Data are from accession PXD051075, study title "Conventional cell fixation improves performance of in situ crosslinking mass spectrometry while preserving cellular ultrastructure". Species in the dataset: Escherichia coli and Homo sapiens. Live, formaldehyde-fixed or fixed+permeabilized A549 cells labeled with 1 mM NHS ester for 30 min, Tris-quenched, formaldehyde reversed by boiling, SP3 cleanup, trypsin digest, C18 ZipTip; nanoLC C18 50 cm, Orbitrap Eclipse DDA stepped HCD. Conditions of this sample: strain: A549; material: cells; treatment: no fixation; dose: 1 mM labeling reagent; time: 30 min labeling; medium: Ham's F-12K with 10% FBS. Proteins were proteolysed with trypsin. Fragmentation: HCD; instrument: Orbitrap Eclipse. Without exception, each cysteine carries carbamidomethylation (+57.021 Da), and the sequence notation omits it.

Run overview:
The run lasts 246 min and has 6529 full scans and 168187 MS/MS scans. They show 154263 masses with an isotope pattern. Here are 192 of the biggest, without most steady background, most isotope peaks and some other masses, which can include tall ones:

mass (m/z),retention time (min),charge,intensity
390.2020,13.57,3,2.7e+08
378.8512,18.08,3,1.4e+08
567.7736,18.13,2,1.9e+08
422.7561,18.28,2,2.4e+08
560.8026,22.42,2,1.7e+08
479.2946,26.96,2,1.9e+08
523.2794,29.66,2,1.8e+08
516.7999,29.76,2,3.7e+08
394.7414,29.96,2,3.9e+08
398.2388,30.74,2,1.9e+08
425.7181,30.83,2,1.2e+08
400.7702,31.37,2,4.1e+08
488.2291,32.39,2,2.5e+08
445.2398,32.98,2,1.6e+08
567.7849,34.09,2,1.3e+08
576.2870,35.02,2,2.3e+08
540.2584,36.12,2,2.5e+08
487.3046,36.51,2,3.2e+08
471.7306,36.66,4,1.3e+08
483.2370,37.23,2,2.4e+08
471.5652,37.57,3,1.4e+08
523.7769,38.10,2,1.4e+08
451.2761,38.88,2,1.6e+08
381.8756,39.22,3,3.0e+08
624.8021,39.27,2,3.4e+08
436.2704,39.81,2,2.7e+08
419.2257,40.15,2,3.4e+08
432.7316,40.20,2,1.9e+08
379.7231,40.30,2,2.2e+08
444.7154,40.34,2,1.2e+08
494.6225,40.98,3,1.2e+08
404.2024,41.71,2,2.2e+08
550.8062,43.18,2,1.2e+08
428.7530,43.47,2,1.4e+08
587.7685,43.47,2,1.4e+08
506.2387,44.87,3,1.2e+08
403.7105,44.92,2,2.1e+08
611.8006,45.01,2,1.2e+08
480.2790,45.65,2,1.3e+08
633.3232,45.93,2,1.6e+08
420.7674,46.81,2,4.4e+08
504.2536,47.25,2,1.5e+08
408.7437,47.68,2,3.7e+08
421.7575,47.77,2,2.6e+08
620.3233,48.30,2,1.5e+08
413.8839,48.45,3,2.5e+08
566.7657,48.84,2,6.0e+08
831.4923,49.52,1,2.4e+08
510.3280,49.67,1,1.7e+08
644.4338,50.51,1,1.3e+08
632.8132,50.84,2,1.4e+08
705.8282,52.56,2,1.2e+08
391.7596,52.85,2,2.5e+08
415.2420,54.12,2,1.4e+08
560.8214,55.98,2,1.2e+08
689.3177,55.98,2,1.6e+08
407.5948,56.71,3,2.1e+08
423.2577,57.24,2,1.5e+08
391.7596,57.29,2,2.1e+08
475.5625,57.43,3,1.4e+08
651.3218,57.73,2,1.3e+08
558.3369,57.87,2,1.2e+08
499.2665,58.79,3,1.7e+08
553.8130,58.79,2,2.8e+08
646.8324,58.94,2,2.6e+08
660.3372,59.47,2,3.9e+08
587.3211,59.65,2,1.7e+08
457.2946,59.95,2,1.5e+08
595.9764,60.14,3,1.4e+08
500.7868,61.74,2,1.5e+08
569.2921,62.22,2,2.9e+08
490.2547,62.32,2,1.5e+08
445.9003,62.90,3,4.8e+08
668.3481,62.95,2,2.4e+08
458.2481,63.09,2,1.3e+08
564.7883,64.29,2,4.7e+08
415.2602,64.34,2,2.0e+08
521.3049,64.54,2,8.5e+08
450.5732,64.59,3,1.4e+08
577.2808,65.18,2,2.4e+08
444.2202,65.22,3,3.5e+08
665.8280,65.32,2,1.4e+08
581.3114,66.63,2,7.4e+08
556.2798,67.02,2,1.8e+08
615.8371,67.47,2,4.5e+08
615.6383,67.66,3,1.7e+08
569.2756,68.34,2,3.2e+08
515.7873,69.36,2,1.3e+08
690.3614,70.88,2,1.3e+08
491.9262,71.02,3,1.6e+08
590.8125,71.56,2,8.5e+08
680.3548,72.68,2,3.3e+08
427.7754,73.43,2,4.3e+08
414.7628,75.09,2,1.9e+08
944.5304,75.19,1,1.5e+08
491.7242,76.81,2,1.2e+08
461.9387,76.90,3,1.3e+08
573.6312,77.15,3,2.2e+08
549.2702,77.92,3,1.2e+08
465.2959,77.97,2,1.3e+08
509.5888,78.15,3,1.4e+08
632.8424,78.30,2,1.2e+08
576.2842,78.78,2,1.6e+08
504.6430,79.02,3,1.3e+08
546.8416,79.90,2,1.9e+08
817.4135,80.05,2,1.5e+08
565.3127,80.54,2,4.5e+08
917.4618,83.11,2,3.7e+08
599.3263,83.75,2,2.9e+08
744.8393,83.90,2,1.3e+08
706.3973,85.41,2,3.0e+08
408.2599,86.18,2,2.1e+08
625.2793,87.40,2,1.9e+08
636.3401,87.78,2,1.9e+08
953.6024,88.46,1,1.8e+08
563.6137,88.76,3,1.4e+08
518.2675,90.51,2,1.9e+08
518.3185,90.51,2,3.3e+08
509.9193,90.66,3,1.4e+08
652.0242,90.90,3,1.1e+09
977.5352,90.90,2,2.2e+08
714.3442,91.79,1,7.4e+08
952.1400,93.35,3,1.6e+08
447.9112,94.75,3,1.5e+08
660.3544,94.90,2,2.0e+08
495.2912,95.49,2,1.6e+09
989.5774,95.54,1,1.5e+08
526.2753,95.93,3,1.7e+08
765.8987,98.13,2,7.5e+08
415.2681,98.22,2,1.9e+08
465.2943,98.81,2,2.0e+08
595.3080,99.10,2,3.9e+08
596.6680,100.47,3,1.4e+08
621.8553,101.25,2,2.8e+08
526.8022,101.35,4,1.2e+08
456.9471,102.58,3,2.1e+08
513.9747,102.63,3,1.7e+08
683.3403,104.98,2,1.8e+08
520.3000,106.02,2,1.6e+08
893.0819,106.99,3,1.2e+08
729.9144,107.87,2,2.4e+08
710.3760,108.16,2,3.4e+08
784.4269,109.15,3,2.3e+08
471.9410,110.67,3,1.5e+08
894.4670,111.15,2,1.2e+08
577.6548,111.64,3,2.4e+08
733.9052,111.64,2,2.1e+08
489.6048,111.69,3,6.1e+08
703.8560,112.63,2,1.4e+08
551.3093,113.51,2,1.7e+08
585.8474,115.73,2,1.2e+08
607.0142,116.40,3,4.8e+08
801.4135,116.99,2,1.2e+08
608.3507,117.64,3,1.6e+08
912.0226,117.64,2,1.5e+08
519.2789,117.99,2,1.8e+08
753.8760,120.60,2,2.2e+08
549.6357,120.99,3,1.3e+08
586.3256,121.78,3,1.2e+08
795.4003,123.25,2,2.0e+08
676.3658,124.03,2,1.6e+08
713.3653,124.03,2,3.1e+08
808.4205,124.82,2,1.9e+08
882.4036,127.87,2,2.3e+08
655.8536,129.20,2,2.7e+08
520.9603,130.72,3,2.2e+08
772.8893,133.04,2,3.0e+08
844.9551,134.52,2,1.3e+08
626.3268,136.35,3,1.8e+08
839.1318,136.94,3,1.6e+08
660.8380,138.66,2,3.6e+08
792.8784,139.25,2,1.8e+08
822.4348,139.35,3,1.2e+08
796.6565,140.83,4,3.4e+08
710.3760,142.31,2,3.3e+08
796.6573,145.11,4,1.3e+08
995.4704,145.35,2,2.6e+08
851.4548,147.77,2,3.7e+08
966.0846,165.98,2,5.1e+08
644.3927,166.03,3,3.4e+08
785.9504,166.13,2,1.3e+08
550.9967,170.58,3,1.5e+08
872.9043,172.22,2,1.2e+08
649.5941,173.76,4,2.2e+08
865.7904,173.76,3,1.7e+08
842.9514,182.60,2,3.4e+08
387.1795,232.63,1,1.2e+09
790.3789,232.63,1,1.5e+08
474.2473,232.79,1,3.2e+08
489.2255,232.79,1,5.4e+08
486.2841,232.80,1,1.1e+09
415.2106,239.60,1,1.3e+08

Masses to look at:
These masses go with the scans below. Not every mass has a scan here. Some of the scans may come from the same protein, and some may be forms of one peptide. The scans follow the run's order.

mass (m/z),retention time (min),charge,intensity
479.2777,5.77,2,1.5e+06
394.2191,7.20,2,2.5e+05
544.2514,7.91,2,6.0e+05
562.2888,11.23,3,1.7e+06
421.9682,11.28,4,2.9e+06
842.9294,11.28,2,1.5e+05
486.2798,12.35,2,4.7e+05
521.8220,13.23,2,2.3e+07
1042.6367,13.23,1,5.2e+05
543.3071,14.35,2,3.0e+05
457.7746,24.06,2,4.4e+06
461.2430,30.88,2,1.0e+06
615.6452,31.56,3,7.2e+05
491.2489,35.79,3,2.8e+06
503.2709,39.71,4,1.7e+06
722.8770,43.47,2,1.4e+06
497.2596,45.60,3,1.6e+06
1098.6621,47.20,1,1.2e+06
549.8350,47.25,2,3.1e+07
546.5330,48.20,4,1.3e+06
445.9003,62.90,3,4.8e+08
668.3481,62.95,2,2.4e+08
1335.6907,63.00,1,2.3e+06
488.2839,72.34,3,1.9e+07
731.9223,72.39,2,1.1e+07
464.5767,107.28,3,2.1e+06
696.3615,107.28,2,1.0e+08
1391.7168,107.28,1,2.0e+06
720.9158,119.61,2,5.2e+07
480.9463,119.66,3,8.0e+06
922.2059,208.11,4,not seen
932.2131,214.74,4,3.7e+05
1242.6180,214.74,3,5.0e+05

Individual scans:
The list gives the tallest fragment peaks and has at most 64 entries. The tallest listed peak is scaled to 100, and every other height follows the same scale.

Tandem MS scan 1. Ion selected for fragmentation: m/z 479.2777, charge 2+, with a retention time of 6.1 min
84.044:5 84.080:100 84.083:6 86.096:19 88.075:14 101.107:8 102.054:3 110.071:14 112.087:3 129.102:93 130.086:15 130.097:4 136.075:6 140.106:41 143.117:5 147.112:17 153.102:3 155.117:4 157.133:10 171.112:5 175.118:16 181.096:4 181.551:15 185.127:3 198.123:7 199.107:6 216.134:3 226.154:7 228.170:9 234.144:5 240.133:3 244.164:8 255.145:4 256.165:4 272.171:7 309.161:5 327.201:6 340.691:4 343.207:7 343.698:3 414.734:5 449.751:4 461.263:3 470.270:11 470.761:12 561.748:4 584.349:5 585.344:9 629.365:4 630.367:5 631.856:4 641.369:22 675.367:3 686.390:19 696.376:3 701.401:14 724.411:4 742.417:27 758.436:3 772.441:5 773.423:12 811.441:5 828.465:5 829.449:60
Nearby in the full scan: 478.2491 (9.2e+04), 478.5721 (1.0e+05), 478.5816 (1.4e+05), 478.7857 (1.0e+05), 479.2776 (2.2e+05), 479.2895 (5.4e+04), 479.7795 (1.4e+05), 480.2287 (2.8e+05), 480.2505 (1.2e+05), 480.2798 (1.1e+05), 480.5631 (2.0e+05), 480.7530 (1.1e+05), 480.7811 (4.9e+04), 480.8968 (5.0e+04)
Peak annotations:
- 175.118: y1 +R
- 272.171: y2 +P
- 343.207: y3 +A
- 584.349: y5 +GK(prop)
- 641.369: y6 +G
- 742.417: y7 +T
- 829.449: y8 +S
- 216.134: b2 +KS
- 343.698: b7(2+)
- 255.145: y2-NH3
- 724.411: y7-H2O
- 811.441: y8-H2O
- 198.123: b2-H2O
- 199.107: b2-NH3
- 101.107: a1
- 470.270: p-H2O(2+)
- 470.761: p-NH3(2+)
- 84.080: imm K-NH3
- 112.087: imm R-NH3
Rank 1: KSTGGK(prop)APR [probable, 90%]
Source protein: Histone H3.2 (H3C15, Q71DI3) (or a close relative)

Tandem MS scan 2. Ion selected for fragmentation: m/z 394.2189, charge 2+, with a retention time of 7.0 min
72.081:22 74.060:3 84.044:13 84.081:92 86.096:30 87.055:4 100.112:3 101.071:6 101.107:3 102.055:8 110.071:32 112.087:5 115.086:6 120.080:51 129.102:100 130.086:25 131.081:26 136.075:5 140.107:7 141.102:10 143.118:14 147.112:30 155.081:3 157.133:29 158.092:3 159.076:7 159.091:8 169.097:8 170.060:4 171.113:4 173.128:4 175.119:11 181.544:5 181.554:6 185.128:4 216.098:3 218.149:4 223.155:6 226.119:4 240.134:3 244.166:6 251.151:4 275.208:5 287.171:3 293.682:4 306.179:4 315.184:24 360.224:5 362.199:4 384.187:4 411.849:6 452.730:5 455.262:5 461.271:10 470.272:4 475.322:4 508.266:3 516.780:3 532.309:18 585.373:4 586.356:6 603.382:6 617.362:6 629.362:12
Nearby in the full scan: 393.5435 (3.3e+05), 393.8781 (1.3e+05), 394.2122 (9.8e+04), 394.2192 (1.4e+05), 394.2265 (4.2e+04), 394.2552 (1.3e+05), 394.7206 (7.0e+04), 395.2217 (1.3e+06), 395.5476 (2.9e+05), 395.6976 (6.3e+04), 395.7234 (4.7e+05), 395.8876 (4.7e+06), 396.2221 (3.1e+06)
Peak annotations:
- 147.112: y1 +K
- 360.224: y4 +GGV
- 461.271: y5 +T
- 532.309: y6 +A
- 629.362: y7 +P
- 315.184: y7(2+)
- 159.076: b2 +SA
- 129.102: y1-H2O
- 130.086: y1-NH3
- 306.179: y7-H2O(2+)
- 131.081: a2
- 216.098: internal-TGG
- 240.134: internal-APA
- 384.187: internal-PATGG
- 72.081: imm V
- 74.060: imm T
- 84.081: imm K-NH3
- 101.107: imm K
Rank 1: SAPATGGVK [secure, 99%]
Source protein: Histone H3.2 (H3C15, Q71DI3) (or a close relative)

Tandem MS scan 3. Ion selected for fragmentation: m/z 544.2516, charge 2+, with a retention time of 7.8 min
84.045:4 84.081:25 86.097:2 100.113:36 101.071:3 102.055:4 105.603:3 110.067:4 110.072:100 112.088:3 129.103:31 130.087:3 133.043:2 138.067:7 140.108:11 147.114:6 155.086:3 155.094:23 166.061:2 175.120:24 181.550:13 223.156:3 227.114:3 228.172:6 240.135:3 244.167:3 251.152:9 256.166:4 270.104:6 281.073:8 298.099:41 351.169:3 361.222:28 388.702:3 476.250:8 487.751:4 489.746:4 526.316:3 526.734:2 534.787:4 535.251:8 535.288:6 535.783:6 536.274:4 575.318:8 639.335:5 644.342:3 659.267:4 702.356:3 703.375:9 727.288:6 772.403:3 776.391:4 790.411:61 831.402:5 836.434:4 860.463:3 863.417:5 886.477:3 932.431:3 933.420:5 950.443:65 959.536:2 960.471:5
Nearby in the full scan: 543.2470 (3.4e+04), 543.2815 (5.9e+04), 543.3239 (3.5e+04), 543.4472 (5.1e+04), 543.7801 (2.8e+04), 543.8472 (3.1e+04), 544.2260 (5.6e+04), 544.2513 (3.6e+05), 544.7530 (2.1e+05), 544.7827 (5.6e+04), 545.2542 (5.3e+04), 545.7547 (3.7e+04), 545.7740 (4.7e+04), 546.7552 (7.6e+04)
Peak annotations:
- 175.120: y1 +R
- 361.222: y3 +SV
- 476.250: y4 +D
- 575.318: y5 +V
- 703.375: y6 +Q
- 790.411: y7 +S
- 950.443: y8 +C
- 298.099: b2 +HC
- 727.288: b6
- 772.403: y7-H2O
- 932.431: y8-H2O
- 933.420: y8-NH3
- 270.104: a2
- 535.251: p-H2O(2+)
- 84.045: imm Q-NH3
- 101.071: imm Q
- 110.072: imm H
- 112.088: imm R-NH3
- 133.043: imm C(cam)
Rank 1: HCSQVDSVR [secure, 99%]
Source protein: Src substrate cortactin (CTTN, Q14247)

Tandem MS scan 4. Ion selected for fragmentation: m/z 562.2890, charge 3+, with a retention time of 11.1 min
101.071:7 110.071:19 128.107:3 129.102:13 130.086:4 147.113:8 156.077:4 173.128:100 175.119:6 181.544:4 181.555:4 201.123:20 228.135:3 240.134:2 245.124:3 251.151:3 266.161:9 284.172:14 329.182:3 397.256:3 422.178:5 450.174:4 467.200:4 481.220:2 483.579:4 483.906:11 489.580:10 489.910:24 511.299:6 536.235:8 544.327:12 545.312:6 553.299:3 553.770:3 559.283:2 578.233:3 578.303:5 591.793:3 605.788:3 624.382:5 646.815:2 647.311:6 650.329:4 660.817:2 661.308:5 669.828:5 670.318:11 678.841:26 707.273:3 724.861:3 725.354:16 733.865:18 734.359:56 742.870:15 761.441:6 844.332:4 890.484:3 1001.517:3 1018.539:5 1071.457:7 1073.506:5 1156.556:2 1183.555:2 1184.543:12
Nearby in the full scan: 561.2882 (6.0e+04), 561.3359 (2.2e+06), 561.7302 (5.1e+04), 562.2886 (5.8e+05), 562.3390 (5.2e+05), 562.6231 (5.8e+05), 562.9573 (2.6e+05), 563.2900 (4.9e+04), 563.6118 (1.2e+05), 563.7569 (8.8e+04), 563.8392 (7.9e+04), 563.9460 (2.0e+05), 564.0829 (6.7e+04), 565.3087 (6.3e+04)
Peak annotations:
- 147.113: y1 +K
- 284.172: y2 +H
- 397.256: y3 +I
- 511.299: y4 +N
- 624.382: y5 +I
- 761.441: y6 +H
- 890.484: y7 +E
- 1018.539: y8 +Q
- 578.303: y9(2+) +H
- 650.329: y11(2+) +SG
- 678.841: y12(2+) +G
- 742.870: y13(2+) +Q
- 201.123: b2 +TV
- 329.182: b3 +Q
- 129.102: y1-H2O
- 130.086: y1-NH3
- 266.161: y2-H2O
- 1001.517: y8-NH3
- 733.865: y13-H2O(2+)
- 734.359: y13-NH3(2+)
- 1156.556: b11-H2O
- 173.128: a2
- 228.135: internal-VQ
- 251.151: internal-HI
- 101.071: imm Q
- 110.071: imm H
Rank 1: TVQGSGHQEHINIHK [secure, 99%]
Source protein: Src substrate cortactin (CTTN, Q14247)

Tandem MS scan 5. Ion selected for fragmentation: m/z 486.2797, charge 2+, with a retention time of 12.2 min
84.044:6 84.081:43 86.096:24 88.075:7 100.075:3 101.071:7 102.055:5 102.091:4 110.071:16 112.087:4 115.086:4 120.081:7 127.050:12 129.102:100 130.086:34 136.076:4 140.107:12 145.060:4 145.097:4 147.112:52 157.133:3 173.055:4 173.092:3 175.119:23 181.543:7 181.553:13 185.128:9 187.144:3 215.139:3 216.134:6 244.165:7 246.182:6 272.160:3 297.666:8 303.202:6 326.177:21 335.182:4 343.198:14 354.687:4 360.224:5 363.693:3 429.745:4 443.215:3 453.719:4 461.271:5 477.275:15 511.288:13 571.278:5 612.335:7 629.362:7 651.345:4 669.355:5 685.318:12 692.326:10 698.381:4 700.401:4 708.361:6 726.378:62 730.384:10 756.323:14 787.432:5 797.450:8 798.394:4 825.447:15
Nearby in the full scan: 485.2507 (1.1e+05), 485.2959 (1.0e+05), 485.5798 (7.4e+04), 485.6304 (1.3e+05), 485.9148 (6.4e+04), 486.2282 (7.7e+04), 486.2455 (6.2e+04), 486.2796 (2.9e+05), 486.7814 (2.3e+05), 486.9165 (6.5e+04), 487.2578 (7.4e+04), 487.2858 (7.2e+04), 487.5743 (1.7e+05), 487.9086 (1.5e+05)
Relative to scan 2, this peptide measures about 184.12 Da heavier. The peaks in common include scan 2's y1, y4, y5 and y7. Moved by the same mass: scan 2's b2 to 343.198 (b3 here).
Peak annotations:
- 147.112: y1 +K
- 246.182: y2 +V
- 303.202: y3 +G
- 360.224: y4 +G
- 461.271: y5 +T
- 629.362: y7 +PA
- 700.401: y8 +A
- 787.432: y9 +S
- 185.128: b1 +(prop)-K
- 272.160: b2 +S
- 343.198: b3 +A
- 511.288: b5 +PA
- 612.335: b6 +T
- 669.355: b7 +G
- 335.182: b7(2+)
- 726.378: b8 +G
- 363.693: b8(2+)
- 825.447: b9 +V
- 129.102: y1-H2O
- 130.086: y1-NH3
- 297.666: b6-H2O(2+)
- 651.345: b7-H2O
- 708.361: b8-H2O
- 354.687: b8-H2O(2+)
- 157.133: a1
- 244.165: a2
- 698.381: a8
- 797.450: a9
- 477.275: p-H2O(2+)
- 145.097: internal-AT-CO
- 173.092: internal-AT
- 84.081: imm K-NH3
Rank 1: (prop)-KSAPATGGVK [probable, 90%]
Source protein: Histone H3.2 (H3C15, Q71DI3) (or a close relative)

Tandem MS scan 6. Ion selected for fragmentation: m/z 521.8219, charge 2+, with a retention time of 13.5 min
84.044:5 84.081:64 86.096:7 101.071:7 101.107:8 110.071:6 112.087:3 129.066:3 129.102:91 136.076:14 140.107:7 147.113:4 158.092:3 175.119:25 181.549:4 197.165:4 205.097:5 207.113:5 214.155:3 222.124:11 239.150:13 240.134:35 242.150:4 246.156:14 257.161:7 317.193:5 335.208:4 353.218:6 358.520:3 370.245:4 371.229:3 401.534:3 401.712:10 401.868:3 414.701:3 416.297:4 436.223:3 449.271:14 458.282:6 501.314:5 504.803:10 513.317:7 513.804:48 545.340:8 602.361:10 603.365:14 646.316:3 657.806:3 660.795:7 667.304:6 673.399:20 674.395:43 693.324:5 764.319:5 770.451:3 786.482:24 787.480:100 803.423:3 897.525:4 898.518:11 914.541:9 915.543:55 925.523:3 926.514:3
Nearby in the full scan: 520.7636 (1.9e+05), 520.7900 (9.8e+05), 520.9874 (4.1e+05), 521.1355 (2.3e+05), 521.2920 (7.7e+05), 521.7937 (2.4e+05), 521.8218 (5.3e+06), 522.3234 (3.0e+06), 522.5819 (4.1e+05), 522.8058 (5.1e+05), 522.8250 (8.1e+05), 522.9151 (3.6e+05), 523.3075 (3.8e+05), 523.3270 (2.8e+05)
Peak annotations:
- 175.119: y1 +R
- 246.156: y2 +A
- 317.193: y3 +A
- 501.314: y4 +K(prop)
- 602.361: y5 +T
- 673.399: y6 +A
- 786.482: y7 +L
- 914.541: y8 +Q
- 257.161: b2 +KQ
- 370.245: b3 +L
- 158.092: y1-NH3
- 239.150: b2-H2O
- 240.134: b2-NH3
- 353.218: b3-NH3
- 101.107: a1
- 84.044: imm Q-NH3
- 84.081: imm K-NH3
- 86.096: imm L/I
- 101.071: imm Q
- 112.087: imm R-NH3
Rank 1: KQLATK(prop)AAR [probable, 90%]
Source protein: Histone H3.2 (H3C15, Q71DI3) (or a close relative)

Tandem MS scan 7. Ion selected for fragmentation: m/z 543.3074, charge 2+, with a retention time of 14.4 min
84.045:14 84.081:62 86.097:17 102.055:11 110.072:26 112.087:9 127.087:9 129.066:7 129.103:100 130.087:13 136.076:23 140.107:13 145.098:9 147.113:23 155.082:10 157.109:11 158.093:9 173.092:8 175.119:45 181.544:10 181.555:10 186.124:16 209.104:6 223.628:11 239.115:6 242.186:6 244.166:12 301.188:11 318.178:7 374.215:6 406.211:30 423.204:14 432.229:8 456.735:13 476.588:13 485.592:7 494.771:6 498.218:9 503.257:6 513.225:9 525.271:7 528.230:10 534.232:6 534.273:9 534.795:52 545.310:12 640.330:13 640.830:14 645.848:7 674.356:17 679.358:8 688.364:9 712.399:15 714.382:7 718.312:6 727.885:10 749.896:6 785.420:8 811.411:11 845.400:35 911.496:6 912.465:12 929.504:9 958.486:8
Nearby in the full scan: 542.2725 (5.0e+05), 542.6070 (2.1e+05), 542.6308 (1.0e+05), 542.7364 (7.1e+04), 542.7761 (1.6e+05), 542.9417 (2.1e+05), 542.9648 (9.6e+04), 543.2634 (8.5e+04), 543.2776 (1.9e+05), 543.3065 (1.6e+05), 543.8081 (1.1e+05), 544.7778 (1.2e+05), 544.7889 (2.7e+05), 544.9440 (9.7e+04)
Peak annotations:
- 175.119: y1 +R
- 374.215: y3 +QA
- 503.257: y4 +E
- 929.504: y7 +K(prop)LE
- 712.399: b5
- 911.496: b7 +QA
- 157.109: y1-H2O
- 158.093: y1-NH3
- 534.795: p-NH3(2+)
- 84.045: imm E-H2O
- 86.097: imm L/I
- 102.055: imm E
- 112.087: imm R-NH3
Rank 1: RK(prop)LEEQAR [uncertain, 55%]
Source protein: Src substrate cortactin (CTTN, Q14247), if the peptide is right

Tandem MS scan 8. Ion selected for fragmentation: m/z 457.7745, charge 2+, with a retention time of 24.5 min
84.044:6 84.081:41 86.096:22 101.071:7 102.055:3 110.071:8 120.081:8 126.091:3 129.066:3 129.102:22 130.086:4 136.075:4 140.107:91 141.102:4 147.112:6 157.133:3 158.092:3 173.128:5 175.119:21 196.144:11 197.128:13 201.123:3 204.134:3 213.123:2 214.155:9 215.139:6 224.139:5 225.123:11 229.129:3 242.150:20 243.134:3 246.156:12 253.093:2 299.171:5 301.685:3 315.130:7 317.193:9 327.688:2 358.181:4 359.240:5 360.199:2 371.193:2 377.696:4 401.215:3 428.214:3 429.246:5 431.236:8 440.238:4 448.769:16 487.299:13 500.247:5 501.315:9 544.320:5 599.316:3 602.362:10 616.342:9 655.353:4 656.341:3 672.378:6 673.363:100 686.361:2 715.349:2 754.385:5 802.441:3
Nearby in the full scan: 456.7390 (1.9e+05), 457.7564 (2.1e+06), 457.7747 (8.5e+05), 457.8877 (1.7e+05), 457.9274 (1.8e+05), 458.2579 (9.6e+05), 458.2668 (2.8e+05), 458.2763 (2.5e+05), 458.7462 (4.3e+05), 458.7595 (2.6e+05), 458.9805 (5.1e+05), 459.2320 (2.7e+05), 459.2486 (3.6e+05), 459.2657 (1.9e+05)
Compared with scan 6, this peptide measures about 128.09 Da lighter. Recurring here: that scan's y1, y2, y3, y4 and y5. Shifted by that mass: that scan's b3 to 242.150 (b2 here).
Peak annotations:
- 175.119: y1 +R
- 246.156: y2 +A
- 317.193: y3 +A
- 501.315: y4 +K(prop)
- 602.362: y5 +T
- 301.685: y5(2+)
- 242.150: b2 +QL
- 158.092: y1-NH3
- 229.129: y2-NH3
- 224.139: b2-H2O
- 225.123: b2-NH3
- 101.071: a1
- 214.155: a2
- 448.769: p-H2O(2+)
- 84.044: imm Q-NH3
- 86.096: imm L/I
Rank 1: QLATK(prop)AAR [probable, 90%]
Source protein: Histone H3.2 (H3C15, Q71DI3) (or a close relative)

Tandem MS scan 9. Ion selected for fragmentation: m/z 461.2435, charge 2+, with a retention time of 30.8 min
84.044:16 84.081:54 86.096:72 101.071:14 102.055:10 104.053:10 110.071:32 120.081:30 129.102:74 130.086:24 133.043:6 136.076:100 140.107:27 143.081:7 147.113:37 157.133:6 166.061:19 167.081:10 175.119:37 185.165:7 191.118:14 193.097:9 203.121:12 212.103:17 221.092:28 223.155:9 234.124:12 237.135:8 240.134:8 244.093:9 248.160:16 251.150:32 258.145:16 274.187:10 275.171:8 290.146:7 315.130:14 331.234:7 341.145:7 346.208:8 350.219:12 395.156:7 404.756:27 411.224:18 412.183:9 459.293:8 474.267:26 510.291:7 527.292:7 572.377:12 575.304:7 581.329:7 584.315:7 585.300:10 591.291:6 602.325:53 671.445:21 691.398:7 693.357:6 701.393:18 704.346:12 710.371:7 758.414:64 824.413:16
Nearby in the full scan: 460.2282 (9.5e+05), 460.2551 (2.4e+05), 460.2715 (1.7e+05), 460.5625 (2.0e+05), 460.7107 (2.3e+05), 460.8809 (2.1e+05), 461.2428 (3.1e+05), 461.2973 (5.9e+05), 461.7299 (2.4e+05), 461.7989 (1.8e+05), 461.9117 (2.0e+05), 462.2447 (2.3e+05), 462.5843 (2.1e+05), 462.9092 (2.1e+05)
Peak annotations:
- 175.119: y1 +R
- 290.146: y2 +D
- 474.267: y3 +K(prop)
- 602.325: y4 +Q
- 701.393: y5 +V
- 758.414: y6 +G
- 221.092: b2 +YG
- 584.315: y4-H2O
- 585.300: y4-NH3
- 193.097: a2
- 84.044: imm Q-NH3
- 101.071: imm Q
- 136.076: imm Y
Rank 1: YGVQK(prop)DR [probable, 90%]
Source protein: Src substrate cortactin (CTTN, Q14247)

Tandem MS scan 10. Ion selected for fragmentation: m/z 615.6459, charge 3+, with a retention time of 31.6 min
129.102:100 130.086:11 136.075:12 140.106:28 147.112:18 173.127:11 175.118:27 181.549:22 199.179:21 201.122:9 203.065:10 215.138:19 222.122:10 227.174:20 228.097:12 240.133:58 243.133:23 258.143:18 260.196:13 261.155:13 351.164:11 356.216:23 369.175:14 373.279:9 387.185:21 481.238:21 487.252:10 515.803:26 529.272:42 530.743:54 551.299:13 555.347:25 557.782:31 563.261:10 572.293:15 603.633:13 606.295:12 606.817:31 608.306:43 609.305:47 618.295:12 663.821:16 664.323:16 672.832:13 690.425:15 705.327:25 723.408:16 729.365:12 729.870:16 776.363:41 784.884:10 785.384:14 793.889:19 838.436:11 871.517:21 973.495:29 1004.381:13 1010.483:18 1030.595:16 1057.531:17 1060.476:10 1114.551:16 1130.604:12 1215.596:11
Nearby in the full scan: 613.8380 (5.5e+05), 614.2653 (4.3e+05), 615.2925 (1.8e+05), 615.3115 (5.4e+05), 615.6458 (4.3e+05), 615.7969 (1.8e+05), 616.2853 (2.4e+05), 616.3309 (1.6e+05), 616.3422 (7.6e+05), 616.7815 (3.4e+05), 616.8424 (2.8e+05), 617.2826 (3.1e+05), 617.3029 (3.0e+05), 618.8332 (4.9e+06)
Peak annotations:
- 147.112: y1 +K
- 261.155: y3 +GG
- 481.238: y5 +GY
- 618.295: y6 +H
- 705.327: y7 +S
- 776.363: y8 +A
- 1057.531: y10 +PK(prop)
- 529.272: y10(2+)
- 1114.551: y11 +G
- 557.782: y11(2+)
- 1215.596: y12 +T
- 608.306: y12(2+)
- 672.832: y13(2+) +E
- 729.365: y14(2+) +L
- 793.889: y15(2+) +E
- 572.293: y16(3+) +K
- 258.143: b2 +EK
- 387.185: b3 +E
- 129.102: y1-H2O
- 130.086: y1-NH3
- 663.821: y13-H2O(2+)
- 784.884: y15-H2O(2+)
- 240.133: b2-H2O
- 369.175: b3-H2O
- 609.305: p-H2O(3+)
- 215.138: internal-EL-CO
- 243.133: internal-EL
- 136.075: imm Y
- 664.323: y13-H2O(2+) isotope
- 729.870: y14(2+) isotope
- 785.384: y15-H2O(2+) isotope
Rank 1: EKELETGPK(prop)ASHGYGGK at M+1 [probable, 90%]
Source protein: Src substrate cortactin (CTTN, Q14247)

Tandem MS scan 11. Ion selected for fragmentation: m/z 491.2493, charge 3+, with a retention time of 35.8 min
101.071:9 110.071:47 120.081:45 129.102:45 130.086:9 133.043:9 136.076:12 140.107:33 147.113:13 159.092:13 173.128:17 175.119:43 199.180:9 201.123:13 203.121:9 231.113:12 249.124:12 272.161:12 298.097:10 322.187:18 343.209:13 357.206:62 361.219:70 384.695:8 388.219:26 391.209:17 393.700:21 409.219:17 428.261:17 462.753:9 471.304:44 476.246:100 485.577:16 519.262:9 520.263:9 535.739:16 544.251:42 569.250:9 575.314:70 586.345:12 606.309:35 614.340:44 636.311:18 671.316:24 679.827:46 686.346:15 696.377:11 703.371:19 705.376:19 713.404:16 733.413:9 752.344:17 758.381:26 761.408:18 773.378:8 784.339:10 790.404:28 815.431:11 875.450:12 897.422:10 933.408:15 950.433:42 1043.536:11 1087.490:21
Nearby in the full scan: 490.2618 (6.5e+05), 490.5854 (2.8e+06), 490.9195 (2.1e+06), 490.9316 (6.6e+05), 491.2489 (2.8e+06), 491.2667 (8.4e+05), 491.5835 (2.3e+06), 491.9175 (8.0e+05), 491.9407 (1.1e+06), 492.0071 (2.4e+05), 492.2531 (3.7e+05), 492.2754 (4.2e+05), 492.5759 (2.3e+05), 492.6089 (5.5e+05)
Compared with scan 3, the neutral mass is about 384.24 Da heavier. Shared peaks include that scan's y1, y3, y4, y5, y6, y7 and y8.
Peak annotations:
- 175.119: y1 +R
- 361.219: y3 +SV
- 476.246: y4 +D
- 575.314: y5 +V
- 703.371: y6 +Q
- 790.404: y7 +S
- 950.433: y8 +C
- 1087.490: y9 +H
- 544.251: y9(2+)
- 636.311: y10(2+) +K(prop)
- 679.827: y11(2+) +S
- 201.123: b2 +LS
- 897.422: b7
- 343.209: y3-H2O
- 686.346: y6-NH3
- 773.378: y7-NH3
- 933.408: y8-NH3
- 535.739: y9-NH3(2+)
- 671.316: y11-NH3(2+)
- 752.344: b6-NH3
- 173.128: a2
- 485.577: p-NH3(3+)
- 272.161: internal-SK(prop)
- 298.097: internal-HC
- 322.187: internal-K(prop)H
- 391.209: internal-SK(prop)H-H2O
- 409.219: internal-SK(prop)H
- 569.250: internal-SK(prop)HC
- 101.071: imm Q
- 110.071: imm H
- 133.043: imm C(cam)
Rank 1: LSK(prop)HCSQVDSVR [probable, 90%]
Source protein: Src substrate cortactin (CTTN, Q14247)

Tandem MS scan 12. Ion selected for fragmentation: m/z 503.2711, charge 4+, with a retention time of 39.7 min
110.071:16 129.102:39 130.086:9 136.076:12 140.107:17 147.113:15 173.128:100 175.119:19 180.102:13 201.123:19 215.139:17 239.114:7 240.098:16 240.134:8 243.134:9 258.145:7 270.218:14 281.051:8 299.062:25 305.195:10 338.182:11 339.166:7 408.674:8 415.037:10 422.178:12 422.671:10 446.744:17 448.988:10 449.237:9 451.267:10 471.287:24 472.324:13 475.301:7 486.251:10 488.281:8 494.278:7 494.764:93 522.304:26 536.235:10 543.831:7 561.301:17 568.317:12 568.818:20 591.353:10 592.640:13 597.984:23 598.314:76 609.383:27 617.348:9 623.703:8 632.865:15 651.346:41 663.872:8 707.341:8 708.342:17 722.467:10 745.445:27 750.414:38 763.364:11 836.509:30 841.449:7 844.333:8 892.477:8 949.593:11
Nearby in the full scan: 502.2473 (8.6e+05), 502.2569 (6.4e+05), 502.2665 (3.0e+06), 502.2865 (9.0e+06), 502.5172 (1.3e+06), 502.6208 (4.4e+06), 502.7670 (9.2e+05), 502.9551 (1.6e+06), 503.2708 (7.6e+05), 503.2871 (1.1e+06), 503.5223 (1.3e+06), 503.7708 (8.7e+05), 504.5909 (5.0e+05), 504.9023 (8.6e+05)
Against scan 4, this peptide measures about 325.21 Da heavier. The peaks in common include that scan's b2. Shifted by that mass: scan 4's y1 to 472.324 (y3 here), y2 to 609.383 (y4 here), y3 to 722.467 (y5 here), y4 to 836.509 (y6 here), y5 to 949.593 (y7 here).
Peak annotations:
- 175.119: y1 +R
- 472.324: y3 +K(prop)L
- 609.383: y4 +H
- 305.195: y4(2+)
- 722.467: y5 +I
- 836.509: y6 +N
- 949.593: y7 +I
- 475.301: y7(2+)
- 543.831: y8(2+) +H
- 494.278: y11(3+) +HQE
- 841.449: y14(2+) +GSG
- 561.301: y14(3+)
- 201.123: b2 +TV
- 663.872: y10-NH3(2+)
- 173.128: a2
- 110.071: imm H
Rank 1: TVQGSGHQEHINIHK(prop)LR [probable, 90%]
Source protein: Src substrate cortactin (CTTN, Q14247)

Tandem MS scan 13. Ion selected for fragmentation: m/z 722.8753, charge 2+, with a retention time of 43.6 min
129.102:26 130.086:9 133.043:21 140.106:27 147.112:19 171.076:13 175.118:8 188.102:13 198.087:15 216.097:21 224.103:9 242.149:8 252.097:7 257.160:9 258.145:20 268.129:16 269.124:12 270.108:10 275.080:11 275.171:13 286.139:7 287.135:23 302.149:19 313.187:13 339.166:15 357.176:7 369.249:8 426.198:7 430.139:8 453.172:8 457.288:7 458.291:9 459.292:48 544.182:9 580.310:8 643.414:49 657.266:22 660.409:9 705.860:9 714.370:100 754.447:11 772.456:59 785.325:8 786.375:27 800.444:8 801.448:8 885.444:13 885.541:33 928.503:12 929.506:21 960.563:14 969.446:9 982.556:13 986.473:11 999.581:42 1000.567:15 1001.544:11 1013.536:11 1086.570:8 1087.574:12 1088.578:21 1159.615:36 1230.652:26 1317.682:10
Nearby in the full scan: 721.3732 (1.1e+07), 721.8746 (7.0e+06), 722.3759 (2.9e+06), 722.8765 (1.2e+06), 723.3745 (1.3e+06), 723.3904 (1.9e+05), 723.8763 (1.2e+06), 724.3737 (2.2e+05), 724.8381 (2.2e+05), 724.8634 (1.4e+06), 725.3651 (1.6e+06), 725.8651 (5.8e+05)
Peak annotations:
- 175.118: y1 +R
- 1001.544: y8
- 1088.578: y9 +S
- 1159.615: y10 +A
- 580.310: y10(2+)
- 1230.652: y11 +A
- 286.139: b3 +VDA
- 357.176: b4 +A
- 885.444: y7-NH3
- 268.129: b3-H2O
- 339.166: b4-H2O
- 426.198: b5-H2O
- 258.145: a3
- 714.370: p-NH3(2+)
Rank 1: VDAASVQLDDKQR [outside chance, 30%]

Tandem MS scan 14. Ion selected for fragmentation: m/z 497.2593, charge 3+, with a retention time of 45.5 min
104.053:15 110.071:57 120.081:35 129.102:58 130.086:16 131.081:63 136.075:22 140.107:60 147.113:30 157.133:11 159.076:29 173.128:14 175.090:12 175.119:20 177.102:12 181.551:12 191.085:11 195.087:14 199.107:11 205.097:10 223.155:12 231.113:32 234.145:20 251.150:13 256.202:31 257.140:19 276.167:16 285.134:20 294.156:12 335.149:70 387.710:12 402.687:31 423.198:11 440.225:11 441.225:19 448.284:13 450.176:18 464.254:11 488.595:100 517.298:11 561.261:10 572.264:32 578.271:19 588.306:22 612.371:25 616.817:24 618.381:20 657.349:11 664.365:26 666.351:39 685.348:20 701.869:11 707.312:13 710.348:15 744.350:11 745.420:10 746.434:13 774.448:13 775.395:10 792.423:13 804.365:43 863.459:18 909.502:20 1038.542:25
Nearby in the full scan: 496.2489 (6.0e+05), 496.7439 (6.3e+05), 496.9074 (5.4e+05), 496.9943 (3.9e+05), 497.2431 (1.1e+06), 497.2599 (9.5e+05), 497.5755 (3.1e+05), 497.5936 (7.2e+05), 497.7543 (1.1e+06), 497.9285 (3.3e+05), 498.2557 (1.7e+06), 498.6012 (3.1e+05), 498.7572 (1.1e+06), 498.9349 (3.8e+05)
Peak annotations:
- 147.113: y1 +K
- 234.145: y2 +S
- 618.381: y5 +SK(prop)L
- 746.434: y6 +Q
- 909.502: y7 +Y
- 1038.542: y8 +E
- 588.306: y9(2+) +H
- 616.817: y10(2+) +G
- 666.351: y11(2+) +V
- 701.869: y12(2+) +A
- 159.076: b2 +SA
- 129.102: y1-H2O
- 130.086: y1-NH3
- 657.349: y11-H2O(2+)
- 131.081: a2
- 294.156: internal-VGH
- 423.198: internal-VGHE
- 110.071: imm H
- 136.075: imm Y
Rank 1: SAVGHEYQSK(prop)LSK [favoured, 75%]
Source protein: Src substrate cortactin (CTTN, Q14247), if the peptide is right

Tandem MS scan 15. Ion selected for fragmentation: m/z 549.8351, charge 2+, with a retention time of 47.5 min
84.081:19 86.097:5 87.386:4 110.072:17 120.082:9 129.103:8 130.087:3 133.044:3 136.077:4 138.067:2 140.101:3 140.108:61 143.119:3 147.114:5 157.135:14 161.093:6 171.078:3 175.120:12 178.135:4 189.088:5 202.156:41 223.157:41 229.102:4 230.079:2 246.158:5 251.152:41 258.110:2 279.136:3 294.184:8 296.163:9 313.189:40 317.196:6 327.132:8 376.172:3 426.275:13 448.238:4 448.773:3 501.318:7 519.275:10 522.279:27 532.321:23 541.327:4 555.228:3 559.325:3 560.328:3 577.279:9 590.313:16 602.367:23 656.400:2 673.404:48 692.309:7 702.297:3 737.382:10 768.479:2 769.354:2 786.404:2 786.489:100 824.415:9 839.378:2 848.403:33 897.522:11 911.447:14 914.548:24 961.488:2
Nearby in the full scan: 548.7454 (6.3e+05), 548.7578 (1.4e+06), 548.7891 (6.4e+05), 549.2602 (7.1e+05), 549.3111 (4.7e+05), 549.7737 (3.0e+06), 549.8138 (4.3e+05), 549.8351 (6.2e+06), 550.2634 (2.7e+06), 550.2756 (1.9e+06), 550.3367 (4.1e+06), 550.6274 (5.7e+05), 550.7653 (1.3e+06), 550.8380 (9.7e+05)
Relative to scan 6, this peptide measures about 56.03 Da heavier. The peaks in common include scan 6's y1, y2, y3, y4, y5, y6, y7 and y8. Moved by the same mass: that scan's b2 to 313.189, b3 to 426.275.
Peak annotations:
- 175.120: y1 +R
- 246.158: y2 +A
- 317.196: y3 +A
- 501.318: y4 +K(prop)
- 602.367: y5 +T
- 673.404: y6 +A
- 786.489: y7 +L
- 914.548: y8 +Q
- 313.189: b2 +K(prop)Q
- 426.275: b3 +L
- 768.479: y7-H2O
- 897.522: y8-NH3
- 448.773: y8-H2O(2+)
- 296.163: b2-NH3
- 157.135: a1
- 541.327: p-NH3(2+)
- 86.097: imm L/I
Rank 1: K(prop)QLATK(prop)AAR [probable, 90%]
Source protein: Histone H3.2 (H3C15, Q71DI3) (or a close relative)

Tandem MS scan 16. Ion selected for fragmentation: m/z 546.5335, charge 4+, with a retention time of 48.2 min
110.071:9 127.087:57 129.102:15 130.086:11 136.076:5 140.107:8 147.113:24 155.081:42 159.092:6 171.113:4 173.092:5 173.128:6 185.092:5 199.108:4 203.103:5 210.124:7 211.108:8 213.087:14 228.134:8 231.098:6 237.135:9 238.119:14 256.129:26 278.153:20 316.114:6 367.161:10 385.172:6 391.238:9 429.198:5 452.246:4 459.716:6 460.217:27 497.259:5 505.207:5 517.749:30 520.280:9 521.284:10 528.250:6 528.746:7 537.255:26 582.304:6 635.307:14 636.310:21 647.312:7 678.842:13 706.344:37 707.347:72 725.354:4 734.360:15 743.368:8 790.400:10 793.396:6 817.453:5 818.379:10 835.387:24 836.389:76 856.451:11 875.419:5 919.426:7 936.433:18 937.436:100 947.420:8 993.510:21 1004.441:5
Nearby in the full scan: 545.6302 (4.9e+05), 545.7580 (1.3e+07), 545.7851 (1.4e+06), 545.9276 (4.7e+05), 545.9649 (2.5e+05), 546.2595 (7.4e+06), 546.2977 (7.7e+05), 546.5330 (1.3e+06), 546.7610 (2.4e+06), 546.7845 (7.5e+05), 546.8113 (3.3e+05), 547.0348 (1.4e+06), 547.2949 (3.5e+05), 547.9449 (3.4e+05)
Peak annotations:
- 147.113: y1 +K
- 678.842: y12(2+)
- 647.312: b12(2+)
- 129.102: y1-H2O
- 130.086: y1-NH3
- 734.360: y13-NH3(2+)
- 582.304: b5-H2O
- 110.071: imm H
- 159.092: imm W
Rank 1: WGAK(prop)TVQGSGHQEHINIHK [outside chance, 35%]
Source protein: Src substrate cortactin (CTTN, Q14247), if the peptide is right

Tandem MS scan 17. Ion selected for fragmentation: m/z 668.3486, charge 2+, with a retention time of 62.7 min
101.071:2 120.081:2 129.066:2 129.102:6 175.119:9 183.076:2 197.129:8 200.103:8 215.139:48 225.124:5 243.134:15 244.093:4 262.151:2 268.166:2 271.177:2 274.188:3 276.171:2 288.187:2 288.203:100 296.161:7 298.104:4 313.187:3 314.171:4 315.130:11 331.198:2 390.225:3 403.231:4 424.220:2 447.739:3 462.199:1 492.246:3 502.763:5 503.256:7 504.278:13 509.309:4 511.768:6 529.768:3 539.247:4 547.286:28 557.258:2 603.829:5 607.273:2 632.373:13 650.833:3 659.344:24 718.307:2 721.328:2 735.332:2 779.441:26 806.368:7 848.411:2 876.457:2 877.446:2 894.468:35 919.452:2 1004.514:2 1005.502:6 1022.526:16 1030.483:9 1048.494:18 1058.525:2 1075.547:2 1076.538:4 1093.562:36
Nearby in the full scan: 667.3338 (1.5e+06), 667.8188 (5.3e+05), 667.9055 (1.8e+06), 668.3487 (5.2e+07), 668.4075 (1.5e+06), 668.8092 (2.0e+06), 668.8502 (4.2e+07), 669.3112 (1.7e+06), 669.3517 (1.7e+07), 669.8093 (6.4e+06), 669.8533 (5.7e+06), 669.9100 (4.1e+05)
Peak annotations:
- 175.119: y1 +R
- 288.203: y2 +L
- 403.231: y3 +D
- 504.278: y4 +T
- 632.373: y5 +K
- 779.441: y6 +F
- 390.225: y6(2+)
- 894.468: y7 +D
- 447.739: y7(2+)
- 1022.526: y8 +Q
- 511.768: y8(2+)
- 1093.562: y9 +A
- 547.286: y9(2+)
- 603.829: y10(2+) +I
- 243.134: b2 +EI
- 314.171: b3 +A
- 557.258: b5 +QD
- 1048.494: b9
- 271.177: y2-NH3
- 876.457: y7-H2O
- 877.446: y7-NH3
- 1004.514: y8-H2O
- 1005.502: y8-NH3
- 502.763: y8-H2O(2+)
- 503.256: y8-NH3(2+)
- 1075.547: y9-H2O
- 1076.538: y9-NH3
- 225.124: b2-H2O
- 296.161: b3-H2O
- 424.220: b4-H2O
- 539.247: b5-H2O
- 1030.483: b9-H2O
- 215.139: a2
- 659.344: p-H2O(2+)
- 200.103: internal-AQ
- 244.093: internal-QD
- 276.171: internal-FK
- 313.187: internal-IAQ
- 315.130: internal-AQD
- 462.199: internal-AQDF
- 492.246: internal-DFKT
- 101.071: imm Q
- 120.081: imm F
Rank 1: EIAQDFKTDLR [secure, 99%]
Source protein: Histone H3.2 (H3C15, Q71DI3) (or a close relative)

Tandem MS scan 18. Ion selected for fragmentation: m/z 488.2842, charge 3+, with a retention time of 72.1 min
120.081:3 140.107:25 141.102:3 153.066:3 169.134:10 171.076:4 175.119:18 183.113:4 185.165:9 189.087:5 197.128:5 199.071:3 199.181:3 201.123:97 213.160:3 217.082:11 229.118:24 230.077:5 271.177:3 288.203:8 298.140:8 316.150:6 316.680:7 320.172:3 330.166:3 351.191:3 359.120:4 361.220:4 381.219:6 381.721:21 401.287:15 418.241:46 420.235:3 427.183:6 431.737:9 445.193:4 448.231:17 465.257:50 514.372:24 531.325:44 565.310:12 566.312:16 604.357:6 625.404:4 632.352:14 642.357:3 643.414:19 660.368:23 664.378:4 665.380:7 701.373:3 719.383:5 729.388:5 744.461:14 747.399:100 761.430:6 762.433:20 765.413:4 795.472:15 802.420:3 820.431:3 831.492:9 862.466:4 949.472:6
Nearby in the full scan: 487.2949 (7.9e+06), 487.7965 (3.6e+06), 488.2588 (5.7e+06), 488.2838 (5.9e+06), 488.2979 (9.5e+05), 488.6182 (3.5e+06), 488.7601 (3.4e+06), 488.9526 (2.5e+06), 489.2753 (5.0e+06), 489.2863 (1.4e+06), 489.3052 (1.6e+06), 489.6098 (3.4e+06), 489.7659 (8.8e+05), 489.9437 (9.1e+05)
Peak annotations:
- 175.119: y1 +R
- 288.203: y2 +I
- 401.287: y3 +L
- 514.372: y4 +L
- 643.414: y5 +E
- 744.461: y6 +T
- 831.492: y7 +S
- 320.172: b2 +RY
- 448.231: b3 +Q
- 632.352: b4 +K(prop)
- 316.680: b4(2+)
- 719.383: b5 +S
- 820.431: b6 +T
- 949.472: b7 +E
- 271.177: y2-NH3
- 625.404: y5-H2O
- 701.373: b5-H2O
- 351.191: b5-H2O(2+)
- 802.420: b6-H2O
- 420.235: a3
- 604.357: a4
Rank 1: RYQK(prop)STELLIR [probable, 90%]
Source protein: Histone H3.2 (H3C15, Q71DI3) (or a close relative)

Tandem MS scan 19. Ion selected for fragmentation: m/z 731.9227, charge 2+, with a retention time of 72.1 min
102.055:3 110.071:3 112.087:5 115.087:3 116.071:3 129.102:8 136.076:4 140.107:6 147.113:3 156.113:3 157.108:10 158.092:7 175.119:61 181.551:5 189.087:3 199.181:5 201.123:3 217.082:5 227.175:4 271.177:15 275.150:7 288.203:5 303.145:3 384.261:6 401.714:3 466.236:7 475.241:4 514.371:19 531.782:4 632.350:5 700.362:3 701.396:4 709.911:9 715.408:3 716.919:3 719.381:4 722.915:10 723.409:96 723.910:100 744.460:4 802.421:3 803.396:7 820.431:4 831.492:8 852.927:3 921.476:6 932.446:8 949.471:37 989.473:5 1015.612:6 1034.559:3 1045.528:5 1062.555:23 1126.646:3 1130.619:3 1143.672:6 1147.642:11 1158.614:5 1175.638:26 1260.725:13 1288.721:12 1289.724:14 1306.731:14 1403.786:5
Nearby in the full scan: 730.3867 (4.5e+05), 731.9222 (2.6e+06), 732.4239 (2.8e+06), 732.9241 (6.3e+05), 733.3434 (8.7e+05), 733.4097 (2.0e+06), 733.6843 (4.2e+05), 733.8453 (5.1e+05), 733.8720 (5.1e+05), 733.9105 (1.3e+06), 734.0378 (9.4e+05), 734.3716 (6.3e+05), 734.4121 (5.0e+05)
Same neutral mass as scan 18, in a different charge state and at about the same time. Recurring here: scan 18's b5, b6, b7, y1, y2, y4, y6 and y7.
Peak annotations:
- 175.119: y1 +R
- 288.203: y2 +I
- 514.371: y4 +LL
- 744.460: y6 +TE
- 831.492: y7 +S
- 1015.612: y8 +K(prop)
- 1143.672: y9 +Q
- 1306.731: y10 +Y
- 632.350: b4
- 719.381: b5 +S
- 820.431: b6 +T
- 949.471: b7 +E
- 475.241: b7(2+)
- 1062.555: b8 +L
- 531.782: b8(2+)
- 1175.638: b9 +L
- 1288.721: b10 +I
- 157.108: y1-H2O
- 158.092: y1-NH3
- 271.177: y2-NH3
- 384.261: y3-NH3
- 1126.646: y9-NH3
- 303.145: b2-NH3
- 802.421: b6-H2O
- 803.396: b6-NH3
- 401.714: b6-H2O(2+)
- 932.446: b7-NH3
- 466.236: b7-H2O(2+)
- 1045.528: b8-NH3
- 1158.614: b9-NH3
- 921.476: a7
- 1034.559: a8
- 1147.642: a9
- 1260.725: a10
- 722.915: p-H2O(2+)
- 723.409: p-NH3(2+)
- 189.087: internal-ST
- 199.181: internal-LL-CO
- 227.175: internal-LL
- 102.055: imm E
- 112.087: imm R-NH3
- 136.076: imm Y
- 723.910: p-NH3(2+) isotope
- 1289.724: b10 isotope
Rank 1: RYQK(prop)STELLIR [probable, 90%]
Source protein: Histone H3.2 (H3C15, Q71DI3) (or a close relative)

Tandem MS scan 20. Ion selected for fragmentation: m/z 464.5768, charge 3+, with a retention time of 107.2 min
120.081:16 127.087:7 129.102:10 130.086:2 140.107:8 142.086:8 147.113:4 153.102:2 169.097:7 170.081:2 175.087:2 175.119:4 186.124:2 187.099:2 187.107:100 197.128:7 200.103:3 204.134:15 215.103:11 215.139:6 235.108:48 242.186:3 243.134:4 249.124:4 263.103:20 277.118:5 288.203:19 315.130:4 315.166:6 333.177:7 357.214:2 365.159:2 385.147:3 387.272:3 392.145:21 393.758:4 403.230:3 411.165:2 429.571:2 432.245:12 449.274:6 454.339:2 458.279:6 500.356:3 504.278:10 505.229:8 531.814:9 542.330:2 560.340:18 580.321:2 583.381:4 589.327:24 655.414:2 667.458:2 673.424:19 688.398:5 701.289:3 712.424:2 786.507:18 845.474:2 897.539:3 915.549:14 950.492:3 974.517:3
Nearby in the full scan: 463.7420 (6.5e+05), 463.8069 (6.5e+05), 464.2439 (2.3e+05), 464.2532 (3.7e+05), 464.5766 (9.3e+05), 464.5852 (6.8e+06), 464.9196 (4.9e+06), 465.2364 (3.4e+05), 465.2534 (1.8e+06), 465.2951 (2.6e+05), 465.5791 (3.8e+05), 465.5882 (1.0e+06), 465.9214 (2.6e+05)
Peak annotations:
- 175.119: y1 +R
- 288.203: y2 +L
- 403.230: y3 +D
- 504.278: y4 +T
- 688.398: y5 +K(prop)
- 950.492: y7 +DF
- 243.134: b2 +EI
- 215.139: a2
- 120.081: imm F
Rank 1: EIAQDFK(prop)TDLR [uncertain, 40%]
Source protein: Histone H3.2 (H3C15, Q71DI3) (or a close relative), if the peptide is right

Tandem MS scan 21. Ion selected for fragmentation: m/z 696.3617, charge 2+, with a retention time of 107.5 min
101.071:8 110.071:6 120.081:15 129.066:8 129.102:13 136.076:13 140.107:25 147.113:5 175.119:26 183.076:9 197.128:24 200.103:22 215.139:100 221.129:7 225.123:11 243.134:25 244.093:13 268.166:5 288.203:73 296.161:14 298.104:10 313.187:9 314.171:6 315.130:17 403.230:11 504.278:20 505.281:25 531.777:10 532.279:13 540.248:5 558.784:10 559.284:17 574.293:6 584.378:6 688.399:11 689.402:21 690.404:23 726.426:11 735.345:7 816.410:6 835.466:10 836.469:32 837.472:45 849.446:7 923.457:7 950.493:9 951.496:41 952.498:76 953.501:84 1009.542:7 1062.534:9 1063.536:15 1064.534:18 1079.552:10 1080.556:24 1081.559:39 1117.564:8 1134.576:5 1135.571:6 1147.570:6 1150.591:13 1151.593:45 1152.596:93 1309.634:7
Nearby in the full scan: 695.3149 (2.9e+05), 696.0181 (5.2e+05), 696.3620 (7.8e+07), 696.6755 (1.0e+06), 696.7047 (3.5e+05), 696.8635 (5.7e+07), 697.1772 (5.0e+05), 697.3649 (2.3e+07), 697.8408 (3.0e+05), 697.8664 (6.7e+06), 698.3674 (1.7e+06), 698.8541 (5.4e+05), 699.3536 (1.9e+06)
Against scan 17, this peptide measures about 56.03 Da heavier. The peaks in common include that scan's b2, b3, y1, y2, y3 and y4. Moved by the same mass: scan 17's y5 to 688.399, y6 to 835.466, y7 to 950.493.
Peak annotations:
- 175.119: y1 +R
- 288.203: y2 +L
- 403.230: y3 +D
- 504.278: y4 +T
- 688.399: y5 +K(prop)
- 835.466: y6 +F
- 950.493: y7 +D
- 243.134: b2 +EI
- 314.171: b3 +A
- 225.123: b2-H2O
- 296.161: b3-H2O
- 215.139: a2
- 313.187: internal-IAQ
- 315.130: internal-AQD
- 101.071: imm Q
- 120.081: imm F
Rank 1: EIAQDFK(prop)TDLR [probable, 90%]
Source protein: Histone H3.2 (H3C15, Q71DI3) (or a close relative)

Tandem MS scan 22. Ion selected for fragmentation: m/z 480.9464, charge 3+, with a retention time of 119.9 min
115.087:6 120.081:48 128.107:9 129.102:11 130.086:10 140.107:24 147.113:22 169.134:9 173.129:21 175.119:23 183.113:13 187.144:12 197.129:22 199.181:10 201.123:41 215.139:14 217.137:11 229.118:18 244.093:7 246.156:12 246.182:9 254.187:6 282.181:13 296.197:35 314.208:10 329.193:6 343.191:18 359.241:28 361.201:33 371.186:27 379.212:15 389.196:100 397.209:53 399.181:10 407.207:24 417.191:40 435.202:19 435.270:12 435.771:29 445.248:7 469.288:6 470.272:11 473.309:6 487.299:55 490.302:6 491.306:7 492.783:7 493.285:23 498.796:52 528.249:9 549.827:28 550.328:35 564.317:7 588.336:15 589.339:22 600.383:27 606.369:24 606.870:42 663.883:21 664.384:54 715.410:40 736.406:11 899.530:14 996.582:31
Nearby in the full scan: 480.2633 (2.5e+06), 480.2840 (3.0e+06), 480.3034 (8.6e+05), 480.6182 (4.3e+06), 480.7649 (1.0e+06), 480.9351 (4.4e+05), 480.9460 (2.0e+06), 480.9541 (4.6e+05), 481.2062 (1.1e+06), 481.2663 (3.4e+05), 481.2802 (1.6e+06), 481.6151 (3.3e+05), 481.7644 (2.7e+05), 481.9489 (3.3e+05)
Peak annotations:
- 175.119: y1 +R
- 246.156: y2 +A
- 359.241: y3 +L
- 487.299: y4 +Q
- 600.383: y5 +I
- 715.410: y6 +D
- 899.530: y7 +K(prop)
- 996.582: y8 +P
- 498.796: y8(2+)
- 564.317: y9(2+) +M
- 201.123: b2 +VT
- 314.208: b3 +I
- 445.248: b4 +M
- 469.288: y4-H2O
- 470.272: y4-NH3
- 183.113: b2-H2O
- 296.197: b3-H2O
- 589.339: b10-H2O(2+)
- 173.129: a2
- 397.209: internal-PK(prop)D
- 528.249: internal-MPK(prop)D
Rank 1: VTIMPK(prop)DIQLAR [probable, 90%]
Source protein: Histone H3.2 (H3C15, Q71DI3) (or a close relative)

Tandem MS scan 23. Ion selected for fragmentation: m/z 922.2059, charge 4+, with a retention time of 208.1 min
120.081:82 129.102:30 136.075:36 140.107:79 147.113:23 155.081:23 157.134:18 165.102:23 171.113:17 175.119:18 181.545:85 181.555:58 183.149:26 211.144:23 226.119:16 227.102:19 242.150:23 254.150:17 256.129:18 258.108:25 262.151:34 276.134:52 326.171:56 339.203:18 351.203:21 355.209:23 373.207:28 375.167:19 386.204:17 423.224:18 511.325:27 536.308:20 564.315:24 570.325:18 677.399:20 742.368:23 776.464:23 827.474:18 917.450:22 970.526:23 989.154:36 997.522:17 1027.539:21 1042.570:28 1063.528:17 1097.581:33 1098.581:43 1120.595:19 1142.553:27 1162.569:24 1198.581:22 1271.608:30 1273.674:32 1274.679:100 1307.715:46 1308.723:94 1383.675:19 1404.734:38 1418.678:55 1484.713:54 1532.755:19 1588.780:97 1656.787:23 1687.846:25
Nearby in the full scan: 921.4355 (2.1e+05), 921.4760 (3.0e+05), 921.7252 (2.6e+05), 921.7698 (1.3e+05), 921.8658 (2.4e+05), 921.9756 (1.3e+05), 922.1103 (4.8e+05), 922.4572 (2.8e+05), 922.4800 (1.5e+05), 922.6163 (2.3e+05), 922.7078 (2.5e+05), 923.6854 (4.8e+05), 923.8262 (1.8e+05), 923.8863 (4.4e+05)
Peak annotations:
- 147.113: y1 +K
- 355.209: y3 +HA
- 1027.539: y9
- 1142.553: y10 +D
- 1271.608: y11 +E
- 1418.678: y12 +F
- 1588.780: y14 +GL
- 1687.846: y15 +V
- 129.102: y1-H2O
- 120.081: imm F
- 136.075: imm Y
Rank 1: RFQSSAVM(ox)ALQEASEAYLVGLFEDTNLCAIHAK [probable, 90%]
Source protein: Histone H3.2 (H3C15, Q71DI3)

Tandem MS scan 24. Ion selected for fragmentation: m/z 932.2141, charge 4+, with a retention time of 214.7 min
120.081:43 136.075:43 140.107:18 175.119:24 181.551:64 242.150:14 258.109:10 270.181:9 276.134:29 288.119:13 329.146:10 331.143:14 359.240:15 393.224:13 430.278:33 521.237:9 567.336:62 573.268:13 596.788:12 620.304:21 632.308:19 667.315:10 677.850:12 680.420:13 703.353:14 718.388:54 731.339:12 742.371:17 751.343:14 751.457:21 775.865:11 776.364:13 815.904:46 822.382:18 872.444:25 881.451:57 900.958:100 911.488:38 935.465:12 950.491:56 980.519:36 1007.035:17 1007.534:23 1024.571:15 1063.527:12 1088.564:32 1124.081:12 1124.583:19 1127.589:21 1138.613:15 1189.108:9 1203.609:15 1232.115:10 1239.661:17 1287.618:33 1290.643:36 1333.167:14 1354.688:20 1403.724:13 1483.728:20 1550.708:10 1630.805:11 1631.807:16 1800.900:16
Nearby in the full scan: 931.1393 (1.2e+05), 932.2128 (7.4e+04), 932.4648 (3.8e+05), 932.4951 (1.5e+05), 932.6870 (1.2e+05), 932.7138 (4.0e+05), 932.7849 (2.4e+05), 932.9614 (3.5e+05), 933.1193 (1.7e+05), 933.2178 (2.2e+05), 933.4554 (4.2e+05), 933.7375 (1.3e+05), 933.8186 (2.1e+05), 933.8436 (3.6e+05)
Peak annotations:
- 175.119: y1 +R
- 359.240: y2 +K(prop)
- 430.278: y3 +A
- 567.336: y4 +H
- 680.420: y5 +I
- 751.457: y6 +A
- 911.488: y7 +C
- 1024.571: y8 +L
- 1138.613: y9 +N
- 1239.661: y10 +T
- 1354.688: y11 +D
- 677.850: y11(2+)
- 1483.728: y12 +E
- 742.371: y12(2+)
- 1630.805: y13 +F
- 815.904: y13(2+)
- 872.444: y14(2+) +L
- 1800.900: y15 +G
- 900.958: y15(2+)
- 950.491: y16(2+) +V
- 1007.035: y17(2+) +L
- 1088.564: y18(2+) +Y
- 1124.081: y19(2+) +A
- 1232.115: y21(2+) +SE
- 276.134: b2 +FQ
- 521.237: b5 +SSA
- 620.304: b6 +V
- 751.343: b7 +M
- 822.382: b8 +A
- 935.465: b9 +L
- 1063.527: b10 +Q
- 1550.708: b15
- 242.150: internal-LQ
- 258.109: internal-QE
- 270.181: internal-LVG
- 288.119: internal-EAS
- 329.146: internal-QEA
- 393.224: internal-HAK(prop)
- 120.081: imm F
- 136.075: imm Y
- 1007.534: y17(2+) isotope
- 1124.583: y19(2+) isotope
- 1631.807: y13 isotope
Rank 1: FQSSAVMALQEASEAYLVGLFEDTNLCAIHAK(prop)R [probable, 90%]
Source protein: Histone H3.2 (H3C15, Q71DI3)

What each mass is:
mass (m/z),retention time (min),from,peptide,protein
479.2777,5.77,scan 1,KSTGGK(prop)APR,H3C15 (or a close relative)
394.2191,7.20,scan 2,SAPATGGVK,H3C15 (or a close relative)
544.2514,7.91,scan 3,HCSQVDSVR,CTTN
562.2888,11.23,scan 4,TVQGSGHQEHINIHK,CTTN
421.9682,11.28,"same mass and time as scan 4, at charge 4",TVQGSGHQEHINIHK,CTTN
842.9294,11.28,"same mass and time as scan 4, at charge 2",TVQGSGHQEHINIHK,CTTN
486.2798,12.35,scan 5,(prop)-KSAPATGGVK,H3C15 (or a close relative)
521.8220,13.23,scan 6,KQLATK(prop)AAR,H3C15 (or a close relative)
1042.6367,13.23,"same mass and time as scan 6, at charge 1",KQLATK(prop)AAR,H3C15 (or a close relative)
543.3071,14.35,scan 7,RK(prop)LEEQAR (uncertain),"CTTN, if the peptide is right"
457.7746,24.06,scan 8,QLATK(prop)AAR,H3C15 (or a close relative)
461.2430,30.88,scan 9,YGVQK(prop)DR,CTTN
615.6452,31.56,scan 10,EKELETGPK(prop)ASHGYGGK at M+1,CTTN
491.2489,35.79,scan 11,LSK(prop)HCSQVDSVR,CTTN
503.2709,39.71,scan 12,TVQGSGHQEHINIHK(prop)LR,CTTN
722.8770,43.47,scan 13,VDAASVQLDDKQR (only a guess),-
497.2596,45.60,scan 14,SAVGHEYQSK(prop)LSK (uncertain),"CTTN, if the peptide is right"
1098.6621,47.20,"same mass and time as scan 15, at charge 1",K(prop)QLATK(prop)AAR,H3C15 (or a close relative)
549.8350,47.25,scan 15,K(prop)QLATK(prop)AAR,H3C15 (or a close relative)
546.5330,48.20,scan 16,WGAK(prop)TVQGSGHQEHINIHK (only a guess),"CTTN, if the peptide is right"
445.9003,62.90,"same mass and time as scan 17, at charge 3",EIAQDFKTDLR,H3C15 (or a close relative)
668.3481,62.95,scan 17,EIAQDFKTDLR,H3C15 (or a close relative)
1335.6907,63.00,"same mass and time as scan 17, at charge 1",EIAQDFKTDLR,H3C15 (or a close relative)
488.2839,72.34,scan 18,RYQK(prop)STELLIR,H3C15 (or a close relative)
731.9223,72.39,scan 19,RYQK(prop)STELLIR,H3C15 (or a close relative)
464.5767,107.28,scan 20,EIAQDFK(prop)TDLR (only a guess),"H3C15 (or a close relative), if the peptide is right"
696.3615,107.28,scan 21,EIAQDFK(prop)TDLR,H3C15 (or a close relative)
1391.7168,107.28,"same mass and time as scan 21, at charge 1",EIAQDFK(prop)TDLR,H3C15 (or a close relative)
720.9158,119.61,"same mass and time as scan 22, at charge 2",VTIMPK(prop)DIQLAR,H3C15 (or a close relative)
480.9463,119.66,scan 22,VTIMPK(prop)DIQLAR,H3C15 (or a close relative)
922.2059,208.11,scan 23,RFQSSAVM(ox)ALQEASEAYLVGLFEDTNLCAIHAK,H3C15
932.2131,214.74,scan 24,FQSSAVMALQEASEAYLVGLFEDTNLCAIHAK(prop)R,H3C15
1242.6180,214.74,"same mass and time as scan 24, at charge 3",FQSSAVMALQEASEAYLVGLFEDTNLCAIHAK(prop)R,H3C15

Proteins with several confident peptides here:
- Scans 1, 2, 5, 6, 8, 15, 17, 18, 19, 21, 22, 23 and 24: 10 peptides of Histone H3.2 (H3C15, Q71DI3). These scans cover residues 10-37, 54-64 and 74-129 of its 136 residues. 8 of the peptides could also come from a close relative. Scan 20 may belong here too.
- Scans 3, 4, 9, 10, 11 and 12: 6 peptides of Src substrate cortactin (CTTN, Q14247). These scans cover residues 43-59, 71-87, 108-119 and 310-316 of its 550 residues. Scans 7, 14 and 16 may belong here too.